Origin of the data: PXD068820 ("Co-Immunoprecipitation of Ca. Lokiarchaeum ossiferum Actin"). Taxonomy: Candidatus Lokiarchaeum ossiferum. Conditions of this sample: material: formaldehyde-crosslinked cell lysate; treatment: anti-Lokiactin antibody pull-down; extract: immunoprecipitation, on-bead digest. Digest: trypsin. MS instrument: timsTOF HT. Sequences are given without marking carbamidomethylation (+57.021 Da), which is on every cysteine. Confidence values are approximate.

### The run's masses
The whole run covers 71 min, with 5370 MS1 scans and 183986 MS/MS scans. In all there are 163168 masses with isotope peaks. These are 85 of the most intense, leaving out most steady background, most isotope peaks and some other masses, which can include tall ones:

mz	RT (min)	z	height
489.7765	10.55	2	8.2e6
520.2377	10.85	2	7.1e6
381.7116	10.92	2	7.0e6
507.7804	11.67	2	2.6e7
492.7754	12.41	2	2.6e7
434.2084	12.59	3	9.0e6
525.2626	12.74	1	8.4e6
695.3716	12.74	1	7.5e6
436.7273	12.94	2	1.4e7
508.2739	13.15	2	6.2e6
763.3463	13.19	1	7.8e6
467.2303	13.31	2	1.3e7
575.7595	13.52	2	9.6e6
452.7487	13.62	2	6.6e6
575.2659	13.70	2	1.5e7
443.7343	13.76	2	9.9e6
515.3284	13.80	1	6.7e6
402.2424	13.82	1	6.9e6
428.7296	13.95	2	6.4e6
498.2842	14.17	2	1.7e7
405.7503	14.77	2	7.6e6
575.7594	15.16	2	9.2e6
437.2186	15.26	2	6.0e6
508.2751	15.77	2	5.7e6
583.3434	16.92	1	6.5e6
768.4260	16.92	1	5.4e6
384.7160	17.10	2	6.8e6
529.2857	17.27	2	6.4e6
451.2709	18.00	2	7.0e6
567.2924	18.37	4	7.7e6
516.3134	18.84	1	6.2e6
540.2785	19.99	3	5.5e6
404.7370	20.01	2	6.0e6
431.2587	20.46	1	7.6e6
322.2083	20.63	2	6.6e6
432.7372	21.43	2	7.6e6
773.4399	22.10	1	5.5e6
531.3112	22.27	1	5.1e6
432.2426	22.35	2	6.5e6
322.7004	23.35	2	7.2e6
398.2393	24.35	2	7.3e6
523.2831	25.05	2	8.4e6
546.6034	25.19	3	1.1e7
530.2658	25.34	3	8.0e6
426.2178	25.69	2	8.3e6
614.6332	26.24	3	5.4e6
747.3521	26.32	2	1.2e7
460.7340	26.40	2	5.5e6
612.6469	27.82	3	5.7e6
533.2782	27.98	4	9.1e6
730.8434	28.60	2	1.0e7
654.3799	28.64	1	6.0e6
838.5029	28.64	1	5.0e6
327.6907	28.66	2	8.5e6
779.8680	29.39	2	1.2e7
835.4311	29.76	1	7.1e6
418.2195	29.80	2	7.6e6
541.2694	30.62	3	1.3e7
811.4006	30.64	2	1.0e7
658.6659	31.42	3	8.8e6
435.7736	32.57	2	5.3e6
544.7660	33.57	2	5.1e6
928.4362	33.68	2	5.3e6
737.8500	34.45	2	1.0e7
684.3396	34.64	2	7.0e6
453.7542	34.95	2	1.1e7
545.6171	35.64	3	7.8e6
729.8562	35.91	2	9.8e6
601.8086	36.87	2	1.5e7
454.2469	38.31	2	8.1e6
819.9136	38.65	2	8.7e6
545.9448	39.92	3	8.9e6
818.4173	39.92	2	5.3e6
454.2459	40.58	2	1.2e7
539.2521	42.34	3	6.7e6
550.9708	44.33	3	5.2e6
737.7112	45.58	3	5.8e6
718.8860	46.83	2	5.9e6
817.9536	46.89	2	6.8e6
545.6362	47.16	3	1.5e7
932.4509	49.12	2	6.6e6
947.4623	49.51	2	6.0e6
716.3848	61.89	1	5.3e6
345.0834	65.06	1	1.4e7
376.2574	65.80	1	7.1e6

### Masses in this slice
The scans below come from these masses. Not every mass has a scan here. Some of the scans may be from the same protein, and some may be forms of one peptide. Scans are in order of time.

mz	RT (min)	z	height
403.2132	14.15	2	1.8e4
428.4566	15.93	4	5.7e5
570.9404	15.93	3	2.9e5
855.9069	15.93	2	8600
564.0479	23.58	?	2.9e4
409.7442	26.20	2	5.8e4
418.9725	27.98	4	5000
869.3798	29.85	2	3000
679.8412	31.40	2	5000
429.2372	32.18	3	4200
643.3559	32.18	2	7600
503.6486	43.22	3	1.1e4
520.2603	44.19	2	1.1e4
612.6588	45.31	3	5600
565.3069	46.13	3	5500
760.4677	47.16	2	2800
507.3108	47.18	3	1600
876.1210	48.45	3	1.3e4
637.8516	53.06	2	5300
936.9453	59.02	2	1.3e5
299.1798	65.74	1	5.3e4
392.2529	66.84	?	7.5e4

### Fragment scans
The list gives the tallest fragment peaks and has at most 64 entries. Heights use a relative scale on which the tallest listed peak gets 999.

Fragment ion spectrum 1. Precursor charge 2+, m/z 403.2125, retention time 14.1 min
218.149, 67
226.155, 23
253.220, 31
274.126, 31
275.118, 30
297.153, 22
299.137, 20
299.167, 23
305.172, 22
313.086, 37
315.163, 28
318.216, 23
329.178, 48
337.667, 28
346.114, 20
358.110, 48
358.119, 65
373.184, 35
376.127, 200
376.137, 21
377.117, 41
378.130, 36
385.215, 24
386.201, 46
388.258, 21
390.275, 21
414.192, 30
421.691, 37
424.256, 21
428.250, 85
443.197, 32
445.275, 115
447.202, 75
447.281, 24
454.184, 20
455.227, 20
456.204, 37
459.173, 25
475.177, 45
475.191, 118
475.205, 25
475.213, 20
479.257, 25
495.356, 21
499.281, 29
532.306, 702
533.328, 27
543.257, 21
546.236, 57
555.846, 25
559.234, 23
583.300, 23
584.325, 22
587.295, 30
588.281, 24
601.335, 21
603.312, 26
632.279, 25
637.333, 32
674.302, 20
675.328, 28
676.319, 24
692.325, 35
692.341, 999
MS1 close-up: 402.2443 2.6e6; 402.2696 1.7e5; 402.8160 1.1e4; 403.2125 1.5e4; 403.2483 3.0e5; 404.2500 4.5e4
Interpretation: LCSQVAK (leaning, 80%)
Peak assignments:
ion	m/z
y2	218.15
b2	274.13
SQV-H2O internal	297.15
SQV internal	315.16
y6-H2O 2+	337.67
CSQ-H2O internal	358.12
CSQ internal	376.13
SQVA internal	386.20
y4-NH3	428.25
y4	445.28
y5	532.31
b5	588.28
y6	692.34

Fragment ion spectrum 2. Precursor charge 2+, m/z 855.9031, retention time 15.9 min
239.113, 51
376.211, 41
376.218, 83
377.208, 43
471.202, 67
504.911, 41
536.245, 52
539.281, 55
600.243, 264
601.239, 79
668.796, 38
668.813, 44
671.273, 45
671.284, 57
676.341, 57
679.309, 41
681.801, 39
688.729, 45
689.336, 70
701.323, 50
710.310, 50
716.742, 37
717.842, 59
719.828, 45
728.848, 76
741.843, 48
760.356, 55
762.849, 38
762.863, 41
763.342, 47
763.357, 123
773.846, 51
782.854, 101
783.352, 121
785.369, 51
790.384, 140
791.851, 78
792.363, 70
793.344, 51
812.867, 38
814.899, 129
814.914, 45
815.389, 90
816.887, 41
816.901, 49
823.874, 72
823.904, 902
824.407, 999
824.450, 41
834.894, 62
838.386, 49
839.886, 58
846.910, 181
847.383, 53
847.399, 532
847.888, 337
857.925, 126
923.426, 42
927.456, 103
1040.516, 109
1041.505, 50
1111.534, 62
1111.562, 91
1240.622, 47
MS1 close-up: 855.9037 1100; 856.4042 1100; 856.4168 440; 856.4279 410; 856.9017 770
Interpretation: SVM[Oxidation]HEALHNHYTQK (confident, 99%)
Peak assignments:
ion	m/z
y3	376.22
b4	471.20
b5-CH4SO	536.25
y4	539.28
b5	600.24
b6	671.28
y5	676.34
y11 2+	689.34
b12-NH3 2+	710.31
y12 2+	762.85
b13-H2O 2+	773.85
b13 2+	782.85
b13 2+ isotope	783.35
y6	790.38
precursor-CH4SO 2+	823.90
precursor-CH4SO 2+ isotope	824.41
precursor-H2O 2+	846.91
precursor-NH3 2+	847.40
y7	927.46
y8	1040.52
y9	1111.56
y10	1240.62

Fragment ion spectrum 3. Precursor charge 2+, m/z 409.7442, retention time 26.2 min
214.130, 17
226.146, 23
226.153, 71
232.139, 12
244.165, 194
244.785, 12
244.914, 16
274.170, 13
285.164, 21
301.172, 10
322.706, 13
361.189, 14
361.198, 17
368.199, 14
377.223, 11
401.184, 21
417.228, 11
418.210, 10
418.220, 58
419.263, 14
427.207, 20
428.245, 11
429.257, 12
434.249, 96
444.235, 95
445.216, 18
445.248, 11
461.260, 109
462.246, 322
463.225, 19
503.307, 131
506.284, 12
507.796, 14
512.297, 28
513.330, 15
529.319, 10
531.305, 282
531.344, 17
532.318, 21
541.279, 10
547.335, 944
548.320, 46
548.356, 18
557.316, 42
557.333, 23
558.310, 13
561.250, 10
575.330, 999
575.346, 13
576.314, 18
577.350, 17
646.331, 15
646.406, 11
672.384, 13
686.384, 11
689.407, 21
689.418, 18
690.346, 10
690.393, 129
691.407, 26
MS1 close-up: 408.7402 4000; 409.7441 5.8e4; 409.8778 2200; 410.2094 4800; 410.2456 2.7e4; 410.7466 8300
Interpretation: INHPIPK (tentative, 55%)
Peak assignments:
ion	m/z
y2-H2O	226.15
y2	244.17
a4	434.25
b4-H2O	444.24
b4-NH3	445.22
b4	462.25
a5	547.34
b5-H2O	557.32
b5-NH3	558.31
b5	575.33
b6	672.38

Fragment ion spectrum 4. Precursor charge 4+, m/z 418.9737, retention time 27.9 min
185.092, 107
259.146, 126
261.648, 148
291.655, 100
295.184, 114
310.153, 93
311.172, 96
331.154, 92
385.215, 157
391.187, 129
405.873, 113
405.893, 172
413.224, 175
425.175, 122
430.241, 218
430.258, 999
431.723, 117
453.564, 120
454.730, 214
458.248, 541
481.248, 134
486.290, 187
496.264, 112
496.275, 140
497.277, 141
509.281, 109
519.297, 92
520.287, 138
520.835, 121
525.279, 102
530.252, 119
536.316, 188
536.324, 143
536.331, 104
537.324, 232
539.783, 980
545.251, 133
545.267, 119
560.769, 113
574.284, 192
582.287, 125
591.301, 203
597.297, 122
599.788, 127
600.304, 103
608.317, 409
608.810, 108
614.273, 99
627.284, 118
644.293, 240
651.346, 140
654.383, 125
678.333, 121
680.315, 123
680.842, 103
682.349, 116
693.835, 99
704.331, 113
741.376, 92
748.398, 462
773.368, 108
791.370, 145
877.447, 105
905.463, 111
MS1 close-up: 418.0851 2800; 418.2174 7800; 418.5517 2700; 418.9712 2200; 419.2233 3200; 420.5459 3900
Interpretation: RGPFHSSRPDTFLR (fairly confident, 90%)
Peak assignments:
ion	m/z
y10 3+	405.87
a4	430.26
b8-NH3 2+	454.73
b4	458.25
y8 2+	496.28
y4-NH3	519.30
y4	536.32
y9 2+	539.78
b10-NH3 2+	560.77
PDTFL internal	574.28
y10 2+	608.32
y5	651.35
b6	682.35
b13-NH3 2+	741.38
y6	748.40

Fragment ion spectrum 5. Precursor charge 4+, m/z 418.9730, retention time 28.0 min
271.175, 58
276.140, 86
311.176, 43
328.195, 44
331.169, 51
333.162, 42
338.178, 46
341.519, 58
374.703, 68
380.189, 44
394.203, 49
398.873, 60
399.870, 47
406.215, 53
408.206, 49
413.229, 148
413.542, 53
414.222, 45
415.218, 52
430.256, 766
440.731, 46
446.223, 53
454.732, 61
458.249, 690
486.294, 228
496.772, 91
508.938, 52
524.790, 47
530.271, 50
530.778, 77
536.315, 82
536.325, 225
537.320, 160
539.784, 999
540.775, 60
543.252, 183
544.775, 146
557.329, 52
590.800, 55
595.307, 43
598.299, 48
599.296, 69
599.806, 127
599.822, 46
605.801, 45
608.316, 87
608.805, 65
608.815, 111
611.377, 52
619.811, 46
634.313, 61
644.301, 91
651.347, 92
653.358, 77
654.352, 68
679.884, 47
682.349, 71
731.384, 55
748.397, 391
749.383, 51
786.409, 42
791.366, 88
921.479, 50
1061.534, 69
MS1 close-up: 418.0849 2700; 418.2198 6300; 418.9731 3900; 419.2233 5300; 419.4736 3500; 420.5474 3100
The same precursor as scan 4 and at about the same time. Shared peaks include that scan's b4, b6, y4, y5, y6, y9 2+ and y10 2+.
Interpretation: RGPFHSSRPDTFLR (confident, 99%)
Peak assignments:
ion	m/z
y2-NH3	271.18
SSR internal	331.17
b6-NH3 2+	333.16
b9 3+	341.52
y6 2+	374.70
b11 3+	413.54
a4	430.26
b8-NH3 2+	454.73
b4	458.25
y9-H2O 2+	530.78
y4	536.32
y9 2+	539.78
b5	595.31
y10-NH3 2+	599.81
y10 2+	608.32
y10 2+ isotope	608.82
b11 2+	619.81
y5-NH3	634.31
y5	651.35
b6	682.35
y6-NH3	731.38
y6	748.40
y9-NH3	1061.53

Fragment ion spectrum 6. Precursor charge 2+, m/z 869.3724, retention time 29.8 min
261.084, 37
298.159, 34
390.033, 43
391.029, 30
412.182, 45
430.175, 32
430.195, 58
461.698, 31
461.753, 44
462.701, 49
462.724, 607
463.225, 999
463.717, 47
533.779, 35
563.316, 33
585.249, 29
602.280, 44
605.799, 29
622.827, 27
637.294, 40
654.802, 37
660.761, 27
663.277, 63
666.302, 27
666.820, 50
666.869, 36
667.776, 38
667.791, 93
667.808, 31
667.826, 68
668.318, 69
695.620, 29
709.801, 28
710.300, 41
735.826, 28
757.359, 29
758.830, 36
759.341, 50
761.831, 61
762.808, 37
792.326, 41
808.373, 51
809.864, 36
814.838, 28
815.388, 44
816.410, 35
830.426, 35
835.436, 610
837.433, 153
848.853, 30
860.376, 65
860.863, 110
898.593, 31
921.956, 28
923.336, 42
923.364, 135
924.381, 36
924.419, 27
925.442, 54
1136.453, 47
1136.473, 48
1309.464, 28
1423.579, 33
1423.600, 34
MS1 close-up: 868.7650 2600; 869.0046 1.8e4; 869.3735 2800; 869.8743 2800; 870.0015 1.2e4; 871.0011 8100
Interpretation: NTVDTANVMECGPSDK (fairly confident, 90%)
Peak assignments:
ion	m/z
b4-H2O	412.18
b4	430.20
b6-NH3	585.25
b6	602.28
y6	663.28
y14 2+	761.83
y7	792.33
b8	815.39
precursor-H2O 2+	860.38
precursor-NH3 2+	860.86
y8	923.36
y10	1136.47
y13	1423.58

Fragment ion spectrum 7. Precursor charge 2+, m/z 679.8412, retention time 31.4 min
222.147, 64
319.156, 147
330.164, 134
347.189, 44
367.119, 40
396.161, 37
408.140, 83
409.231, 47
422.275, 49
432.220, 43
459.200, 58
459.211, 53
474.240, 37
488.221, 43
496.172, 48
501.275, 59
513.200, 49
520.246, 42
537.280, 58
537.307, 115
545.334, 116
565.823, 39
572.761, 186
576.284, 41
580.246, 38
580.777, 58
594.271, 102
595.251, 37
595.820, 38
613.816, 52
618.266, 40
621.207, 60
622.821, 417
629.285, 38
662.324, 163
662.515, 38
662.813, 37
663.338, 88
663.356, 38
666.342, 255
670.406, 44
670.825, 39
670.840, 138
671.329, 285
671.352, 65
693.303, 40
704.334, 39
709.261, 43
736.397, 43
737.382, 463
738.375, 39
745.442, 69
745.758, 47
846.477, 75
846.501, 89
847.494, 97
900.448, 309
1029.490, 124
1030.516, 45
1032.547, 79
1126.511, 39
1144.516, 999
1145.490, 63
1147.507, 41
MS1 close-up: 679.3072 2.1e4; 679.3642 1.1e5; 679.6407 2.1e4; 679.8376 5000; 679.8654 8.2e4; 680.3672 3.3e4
Interpretation: NPDGETTVIIDGK (confident, 98%)
Peak assignments:
ion	m/z
y3	319.16
b4-NH3	367.12
b5-NH3	496.17
b5	513.20
y5	545.33
y12-H2O 2+	613.82
y12 2+	622.82
precursor-H2O 2+	670.84
precursor-NH3 2+	671.33
y7	745.44
y8	846.50
y10	1032.55

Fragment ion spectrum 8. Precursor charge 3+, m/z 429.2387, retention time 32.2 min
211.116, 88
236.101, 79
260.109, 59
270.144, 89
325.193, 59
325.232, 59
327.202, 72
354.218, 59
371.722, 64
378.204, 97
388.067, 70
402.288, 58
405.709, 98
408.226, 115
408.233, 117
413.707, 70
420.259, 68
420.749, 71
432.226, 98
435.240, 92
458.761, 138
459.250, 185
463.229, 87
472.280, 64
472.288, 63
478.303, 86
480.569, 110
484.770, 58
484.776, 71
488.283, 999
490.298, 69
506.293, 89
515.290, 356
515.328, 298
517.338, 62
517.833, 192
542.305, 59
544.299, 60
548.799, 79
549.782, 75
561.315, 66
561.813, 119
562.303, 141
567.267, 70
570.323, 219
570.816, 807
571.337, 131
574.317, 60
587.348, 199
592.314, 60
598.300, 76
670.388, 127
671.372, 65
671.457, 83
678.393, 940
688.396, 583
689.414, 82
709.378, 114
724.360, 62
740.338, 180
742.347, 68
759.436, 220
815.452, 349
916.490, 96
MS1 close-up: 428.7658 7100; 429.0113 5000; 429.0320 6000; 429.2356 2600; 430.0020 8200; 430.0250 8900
Interpretation: GAQLTHYNIIR (confident, 98%)
Peak assignments:
ion	m/z
y6 2+	408.23
y7 2+	458.76
y8-H2O 2+	506.29
y8 2+	515.29
y4	515.33
y9-H2O 2+	570.32
y9-NH3 2+	570.82
y5	678.39
y6	815.45
y7	916.49

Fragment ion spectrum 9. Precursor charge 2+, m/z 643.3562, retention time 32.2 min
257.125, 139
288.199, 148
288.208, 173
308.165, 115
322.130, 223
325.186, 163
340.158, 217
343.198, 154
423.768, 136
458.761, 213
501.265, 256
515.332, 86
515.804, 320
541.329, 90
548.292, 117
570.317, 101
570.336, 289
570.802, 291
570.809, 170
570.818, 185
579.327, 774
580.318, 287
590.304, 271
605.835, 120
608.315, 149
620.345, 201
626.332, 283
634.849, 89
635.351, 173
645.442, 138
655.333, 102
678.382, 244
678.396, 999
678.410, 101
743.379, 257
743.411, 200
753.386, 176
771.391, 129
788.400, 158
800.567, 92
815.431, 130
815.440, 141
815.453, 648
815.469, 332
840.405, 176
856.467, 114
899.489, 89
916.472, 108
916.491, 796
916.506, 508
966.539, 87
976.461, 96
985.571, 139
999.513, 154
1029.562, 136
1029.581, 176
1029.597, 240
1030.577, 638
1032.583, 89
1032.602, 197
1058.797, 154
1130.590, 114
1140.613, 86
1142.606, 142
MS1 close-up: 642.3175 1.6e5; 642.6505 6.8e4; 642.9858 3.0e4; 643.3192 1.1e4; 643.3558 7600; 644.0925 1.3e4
Same neutral mass as scan 8, at another charge and at about the same time. The peaks in common include that scan's y4, y5, y6, y7 and y7 2+.
Interpretation: GAQLTHYNIIR (confident, 99%)
Peak assignments:
ion	m/z
b3	257.13
y2	288.20
QLT-H2O internal	325.19
QLT internal	343.20
y7 2+	458.76
y4	515.33
y9-H2O 2+	570.32
y9-NH3 2+	570.81
y9 2+	579.33
b6-H2O	590.30
y10-H2O 2+	605.84
b6	608.32
precursor-NH3 2+	634.85
y5	678.40
b7	771.39
y6	815.45
y7-NH3	899.49
y7	916.51
y8	1029.58
y9-NH3	1140.61

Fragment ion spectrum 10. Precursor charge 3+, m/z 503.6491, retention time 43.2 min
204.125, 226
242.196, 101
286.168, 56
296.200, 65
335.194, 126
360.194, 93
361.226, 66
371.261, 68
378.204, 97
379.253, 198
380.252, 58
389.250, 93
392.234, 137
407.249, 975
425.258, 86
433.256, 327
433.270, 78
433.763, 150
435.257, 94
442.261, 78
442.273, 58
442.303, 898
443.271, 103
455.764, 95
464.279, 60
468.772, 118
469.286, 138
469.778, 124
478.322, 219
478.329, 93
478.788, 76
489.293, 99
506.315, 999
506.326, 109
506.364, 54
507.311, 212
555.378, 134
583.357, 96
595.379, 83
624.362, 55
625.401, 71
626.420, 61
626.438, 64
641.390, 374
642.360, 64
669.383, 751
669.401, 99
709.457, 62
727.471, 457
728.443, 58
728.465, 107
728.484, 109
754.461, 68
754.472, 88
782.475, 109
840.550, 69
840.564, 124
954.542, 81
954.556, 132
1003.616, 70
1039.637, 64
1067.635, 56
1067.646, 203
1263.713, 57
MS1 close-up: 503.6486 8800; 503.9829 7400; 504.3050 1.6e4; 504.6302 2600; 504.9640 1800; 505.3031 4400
Interpretation: RLHVYITAIPVVK (confident, 99%)
Peak assignments:
ion	m/z
a2	242.20
b5 2+	335.19
YIT-H2O internal	360.19
YIT internal	378.20
a3	379.25
b3	407.25
b7-H2O 2+	433.26
b7 2+	442.26
y4	442.30
b8-H2O 2+	468.77
a4	478.32
b4-NH3	489.29
b4	506.32
y5	555.38
y6	626.42
a5	641.39
b5	669.38
y7-H2O	709.46
y7	727.47
a6	754.47
b6	782.48
y8	840.55
b8	954.56
y9	1003.62
a9	1039.64
b9	1067.64

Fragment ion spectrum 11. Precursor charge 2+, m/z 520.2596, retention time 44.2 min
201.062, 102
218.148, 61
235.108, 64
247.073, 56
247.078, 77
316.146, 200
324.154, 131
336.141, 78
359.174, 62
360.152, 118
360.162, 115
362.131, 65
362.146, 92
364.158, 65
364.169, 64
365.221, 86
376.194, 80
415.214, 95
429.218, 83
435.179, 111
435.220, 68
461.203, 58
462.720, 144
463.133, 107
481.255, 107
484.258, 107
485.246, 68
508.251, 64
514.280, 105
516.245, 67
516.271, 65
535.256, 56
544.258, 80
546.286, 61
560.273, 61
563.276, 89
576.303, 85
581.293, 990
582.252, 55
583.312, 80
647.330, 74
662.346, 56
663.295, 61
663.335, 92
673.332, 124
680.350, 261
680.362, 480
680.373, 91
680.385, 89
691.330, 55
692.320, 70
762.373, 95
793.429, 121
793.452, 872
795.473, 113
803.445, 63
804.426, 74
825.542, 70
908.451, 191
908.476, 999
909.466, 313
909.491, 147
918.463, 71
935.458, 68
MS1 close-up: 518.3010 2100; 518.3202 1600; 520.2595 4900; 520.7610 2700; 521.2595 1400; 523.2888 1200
Interpretation: MDLVTDFAK (confident, 99%)
Peak assignments:
ion	m/z
y2	218.15
b2	247.07
b3	360.16
y3	365.22
b5	560.27
y5-H2O	563.28
y5	581.29
y6-H2O	662.35
y6-NH3	663.34
y6	680.36
y7	793.45
y8	908.48

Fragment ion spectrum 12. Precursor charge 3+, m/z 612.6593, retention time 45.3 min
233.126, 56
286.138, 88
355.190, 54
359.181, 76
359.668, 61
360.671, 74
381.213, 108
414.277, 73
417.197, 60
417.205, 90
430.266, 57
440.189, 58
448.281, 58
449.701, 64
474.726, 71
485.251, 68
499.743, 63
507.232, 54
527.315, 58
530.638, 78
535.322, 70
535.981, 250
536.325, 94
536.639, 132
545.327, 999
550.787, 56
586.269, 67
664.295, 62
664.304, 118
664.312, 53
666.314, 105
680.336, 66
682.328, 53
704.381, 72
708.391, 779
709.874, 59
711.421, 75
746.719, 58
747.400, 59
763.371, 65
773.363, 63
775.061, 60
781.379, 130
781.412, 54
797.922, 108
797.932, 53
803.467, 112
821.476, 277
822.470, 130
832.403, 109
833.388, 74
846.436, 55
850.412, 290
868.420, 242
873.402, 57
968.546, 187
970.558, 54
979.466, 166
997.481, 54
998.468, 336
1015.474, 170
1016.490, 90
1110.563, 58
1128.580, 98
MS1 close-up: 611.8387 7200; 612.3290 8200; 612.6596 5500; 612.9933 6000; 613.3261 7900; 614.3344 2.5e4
Interpretation: ELTSHNVSFIYPTSLK (fairly confident, 90%)
Peak assignments:
ion	m/z
PTS internal	286.14
y4-H2O	430.27
TSHN internal	440.19
y4	448.28
y5-H2O	527.32
y5	545.33
b6-H2O	664.30
b6	682.33
y6	708.39
b7-H2O	763.37
b7	781.38
y7-H2O	803.47
y7	821.48
b8-H2O	850.41
b8	868.42
y8	968.55
b9-H2O	997.48
b9-NH3	998.47
b9	1015.47
b10-H2O	1110.56
b10	1128.58

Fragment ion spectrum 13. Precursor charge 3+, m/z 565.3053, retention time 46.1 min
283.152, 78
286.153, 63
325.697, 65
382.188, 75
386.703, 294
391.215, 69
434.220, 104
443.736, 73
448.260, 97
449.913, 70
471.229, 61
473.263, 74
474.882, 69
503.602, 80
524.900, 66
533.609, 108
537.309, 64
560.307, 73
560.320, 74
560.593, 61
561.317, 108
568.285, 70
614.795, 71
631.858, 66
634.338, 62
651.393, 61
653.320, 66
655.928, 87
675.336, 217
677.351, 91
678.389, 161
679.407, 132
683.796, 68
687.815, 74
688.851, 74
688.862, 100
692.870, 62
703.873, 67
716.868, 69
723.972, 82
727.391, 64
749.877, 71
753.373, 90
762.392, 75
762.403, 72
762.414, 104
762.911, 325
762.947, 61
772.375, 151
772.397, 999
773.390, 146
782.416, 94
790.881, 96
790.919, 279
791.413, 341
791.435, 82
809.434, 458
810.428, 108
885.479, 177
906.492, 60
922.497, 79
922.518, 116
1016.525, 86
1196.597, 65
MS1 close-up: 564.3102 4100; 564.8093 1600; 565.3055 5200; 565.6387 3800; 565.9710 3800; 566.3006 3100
Interpretation: IGGLSHIMLPDSNAIR (confident, 99%)
Peak assignments:
ion	m/z
HIM internal	382.19
y7 2+	386.70
y5	560.32
y6	675.34
y12 2+	677.35
b7	678.39
y14 2+	762.40
y7	772.40
y15-NH3 2+	782.42
y15 2+	790.92
b8-H2O	791.41
b8	809.43
y8	885.48
b9	922.52
y9	1016.53

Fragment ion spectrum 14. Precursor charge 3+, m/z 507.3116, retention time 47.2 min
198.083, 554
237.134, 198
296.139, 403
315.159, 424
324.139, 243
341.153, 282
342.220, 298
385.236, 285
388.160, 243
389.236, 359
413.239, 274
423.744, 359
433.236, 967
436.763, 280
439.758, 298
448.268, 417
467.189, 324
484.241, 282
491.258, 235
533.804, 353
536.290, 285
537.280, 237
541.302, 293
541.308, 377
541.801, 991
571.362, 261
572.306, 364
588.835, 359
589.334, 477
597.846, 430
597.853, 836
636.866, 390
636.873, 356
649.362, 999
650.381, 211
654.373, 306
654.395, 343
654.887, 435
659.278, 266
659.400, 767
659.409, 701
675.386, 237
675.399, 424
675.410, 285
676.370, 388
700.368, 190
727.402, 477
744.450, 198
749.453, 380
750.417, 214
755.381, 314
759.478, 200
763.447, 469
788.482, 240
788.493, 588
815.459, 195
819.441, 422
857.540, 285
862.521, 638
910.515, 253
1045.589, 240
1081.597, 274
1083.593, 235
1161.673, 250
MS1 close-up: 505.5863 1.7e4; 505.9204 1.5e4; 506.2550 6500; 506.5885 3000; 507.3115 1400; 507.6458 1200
Interpretation: LVLLGEHVLITNAK (fairly confident, 90%)
Peak assignments:
ion	m/z
y4	433.24
y8-NH3 2+	439.76
y8 2+	448.27
y10 2+	541.30
y11-H2O 2+	588.84
y11-NH3 2+	589.33
y11 2+	597.85
y12 2+	654.40
y6	659.41
b7-H2O	744.45
y10	1081.60

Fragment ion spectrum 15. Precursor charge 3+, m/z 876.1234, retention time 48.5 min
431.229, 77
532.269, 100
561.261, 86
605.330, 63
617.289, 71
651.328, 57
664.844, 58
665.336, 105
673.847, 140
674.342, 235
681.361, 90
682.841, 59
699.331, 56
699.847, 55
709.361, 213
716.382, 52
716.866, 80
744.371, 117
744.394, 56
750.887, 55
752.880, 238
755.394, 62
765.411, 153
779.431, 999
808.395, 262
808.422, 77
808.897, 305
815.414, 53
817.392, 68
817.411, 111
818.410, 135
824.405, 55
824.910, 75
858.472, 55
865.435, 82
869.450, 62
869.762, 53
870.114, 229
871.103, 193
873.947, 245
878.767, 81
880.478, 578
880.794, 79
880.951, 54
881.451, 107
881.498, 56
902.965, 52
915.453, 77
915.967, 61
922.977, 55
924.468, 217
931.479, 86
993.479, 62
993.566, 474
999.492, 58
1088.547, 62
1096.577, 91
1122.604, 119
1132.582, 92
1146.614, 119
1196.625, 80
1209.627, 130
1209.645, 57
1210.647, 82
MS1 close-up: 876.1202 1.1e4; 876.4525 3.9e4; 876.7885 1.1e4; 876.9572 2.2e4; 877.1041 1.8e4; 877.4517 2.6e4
Interpretation: TFTVTEKPDVIDASELTPAVTTYK (tentative, 40%)
Peak assignments:
ion	m/z
b4-H2O	431.23
b5-H2O	532.27
y11 2+	605.33
b12-H2O 2+	664.84
b12-NH3 2+	665.34
b12 2+	673.85
b13 2+	709.36
b14-NH3 2+	744.37
b14 2+	752.88
y7	779.43
b15-H2O 2+	808.40
b15-NH3 2+	808.90
b15 2+	817.39
b16-NH3 2+	865.44
precursor-H2O 3+	870.11
b16 2+	873.95
y8	880.48
b17-H2O 2+	915.45
b17-NH3 2+	915.97
b17 2+	924.47
y9	993.57
y10	1122.60
y11	1209.65
y11 isotope	1210.65

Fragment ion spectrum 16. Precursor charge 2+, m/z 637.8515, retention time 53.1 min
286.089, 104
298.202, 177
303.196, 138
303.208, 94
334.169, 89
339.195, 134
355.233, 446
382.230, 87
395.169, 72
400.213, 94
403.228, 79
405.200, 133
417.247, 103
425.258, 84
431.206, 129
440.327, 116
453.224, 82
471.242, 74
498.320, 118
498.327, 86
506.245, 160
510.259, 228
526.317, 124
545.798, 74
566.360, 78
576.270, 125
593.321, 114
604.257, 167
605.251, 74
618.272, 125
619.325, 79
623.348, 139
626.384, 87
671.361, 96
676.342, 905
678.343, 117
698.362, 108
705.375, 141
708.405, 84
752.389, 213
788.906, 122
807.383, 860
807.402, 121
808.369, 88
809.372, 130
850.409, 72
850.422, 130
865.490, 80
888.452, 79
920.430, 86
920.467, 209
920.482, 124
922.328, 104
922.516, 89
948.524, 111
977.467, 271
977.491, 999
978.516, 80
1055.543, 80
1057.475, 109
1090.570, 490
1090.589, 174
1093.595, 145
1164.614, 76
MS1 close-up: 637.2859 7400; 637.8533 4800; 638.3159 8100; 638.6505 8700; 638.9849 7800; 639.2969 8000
Interpretation: AILGLMGAMNVGK (confident, 99%)
Peak assignments:
ion	m/z
y3	303.21
b4	355.23
y4-NH3	400.21
y4	417.25
y11 2+	545.80
y6	619.33
y7	676.34
y8	807.38
y9	920.47
y10	977.49
y11	1090.57

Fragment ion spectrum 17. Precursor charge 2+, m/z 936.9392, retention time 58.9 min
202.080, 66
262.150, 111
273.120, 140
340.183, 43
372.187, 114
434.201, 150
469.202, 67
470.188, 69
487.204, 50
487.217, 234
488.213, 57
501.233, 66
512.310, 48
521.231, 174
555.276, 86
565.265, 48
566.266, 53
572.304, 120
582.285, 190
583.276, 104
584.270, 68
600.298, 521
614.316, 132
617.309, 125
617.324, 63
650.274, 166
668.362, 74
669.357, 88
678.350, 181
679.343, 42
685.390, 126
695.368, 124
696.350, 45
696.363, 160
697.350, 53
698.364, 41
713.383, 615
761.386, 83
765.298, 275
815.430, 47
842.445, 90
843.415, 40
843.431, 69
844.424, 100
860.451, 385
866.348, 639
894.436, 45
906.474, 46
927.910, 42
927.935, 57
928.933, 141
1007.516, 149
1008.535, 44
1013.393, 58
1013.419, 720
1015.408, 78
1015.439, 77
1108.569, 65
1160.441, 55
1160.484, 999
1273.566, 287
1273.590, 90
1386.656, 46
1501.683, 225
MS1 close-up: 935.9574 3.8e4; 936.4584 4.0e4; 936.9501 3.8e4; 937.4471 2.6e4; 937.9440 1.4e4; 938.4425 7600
Interpretation: NELDKIPSCPDLDNDK (tentative, 50%)
Peak assignments:
ion	m/z
a5	572.30
b5-H2O	582.29
b5-NH3	583.28
b5	600.30
a6	685.39
b6-H2O	695.37
b6-NH3	696.35
b6	713.38
precursor-H2O 2+	927.94
y10	1160.48
y11	1273.57

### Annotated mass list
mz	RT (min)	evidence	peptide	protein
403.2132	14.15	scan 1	LCSQVAK (uncertain)	rpl13, if the peptide is right
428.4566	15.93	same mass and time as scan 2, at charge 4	SVM[Oxidation]HEALHNHYTQK	-
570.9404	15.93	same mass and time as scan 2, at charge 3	SVM[Oxidation]HEALHNHYTQK	-
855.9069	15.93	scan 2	SVM[Oxidation]HEALHNHYTQK	-
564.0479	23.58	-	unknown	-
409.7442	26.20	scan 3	INHPIPK (uncertain)	-
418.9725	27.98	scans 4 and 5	RGPFHSSRPDTFLR	rpl13
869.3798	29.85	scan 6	NTVDTANVMECGPSDK	4-hydroxybutyrate--CoA ligase 2 (A0ABY6HQH4)
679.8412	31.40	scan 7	NPDGETTVIIDGK	Uncharacterized protein (A0ABY6HPL4)
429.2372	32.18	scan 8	GAQLTHYNIIR	4-hydroxybutyrate--CoA ligase 2 (A0ABY6HQH4)
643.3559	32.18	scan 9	GAQLTHYNIIR	4-hydroxybutyrate--CoA ligase 2 (A0ABY6HQH4)
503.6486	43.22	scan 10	RLHVYITAIPVVK	rpl13
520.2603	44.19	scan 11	MDLVTDFAK	HTH asnC-type domain-containing protein (A0ABY6HR49)
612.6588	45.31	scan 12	ELTSHNVSFIYPTSLK	Uncharacterized protein (A0ABY6HPL4)
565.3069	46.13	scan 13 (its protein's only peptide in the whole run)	IGGLSHIMLPDSNAIR	cheD (rests on one peptide)
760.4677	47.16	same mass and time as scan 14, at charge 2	LVLLGEHVLITNAK	rpl13
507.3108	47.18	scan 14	LVLLGEHVLITNAK	rpl13
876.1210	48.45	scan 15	TFTVTEKPDVIDASELTPAVTTYK (only a guess)	-
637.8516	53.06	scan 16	AILGLMGAMNVGK	G domain-containing protein (A0ABY6HSW6)
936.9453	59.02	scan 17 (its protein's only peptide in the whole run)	NELDKIPSCPDLDNDK (only a guess)	Imidazolonepropionase (A0ABY6HSE2), if the peptide is right (rests on one peptide)
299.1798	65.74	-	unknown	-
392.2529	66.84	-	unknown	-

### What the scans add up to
- Scans 4, 5, 10 and 14: 3 peptides of Large ribosomal subunit protein uL13 (rpl13, A0ABY6HZ83). These scans cover residues 27-40, 69-82 and 101-113 of its 159 residues. Scan 1 may belong here too.
- Scans 6, 8 and 9: 2 peptides of 4-hydroxybutyrate--CoA ligase 2 (NEF87_001966, A0ABY6HQH4). These scans cover residues 201-227 of its 553 residues.
- Scans 7 and 12: 2 peptides of Uncharacterized protein (NEF87_001635, A0ABY6HPL4). These scans cover residues 227-242 and 277-289 of its 338 residues.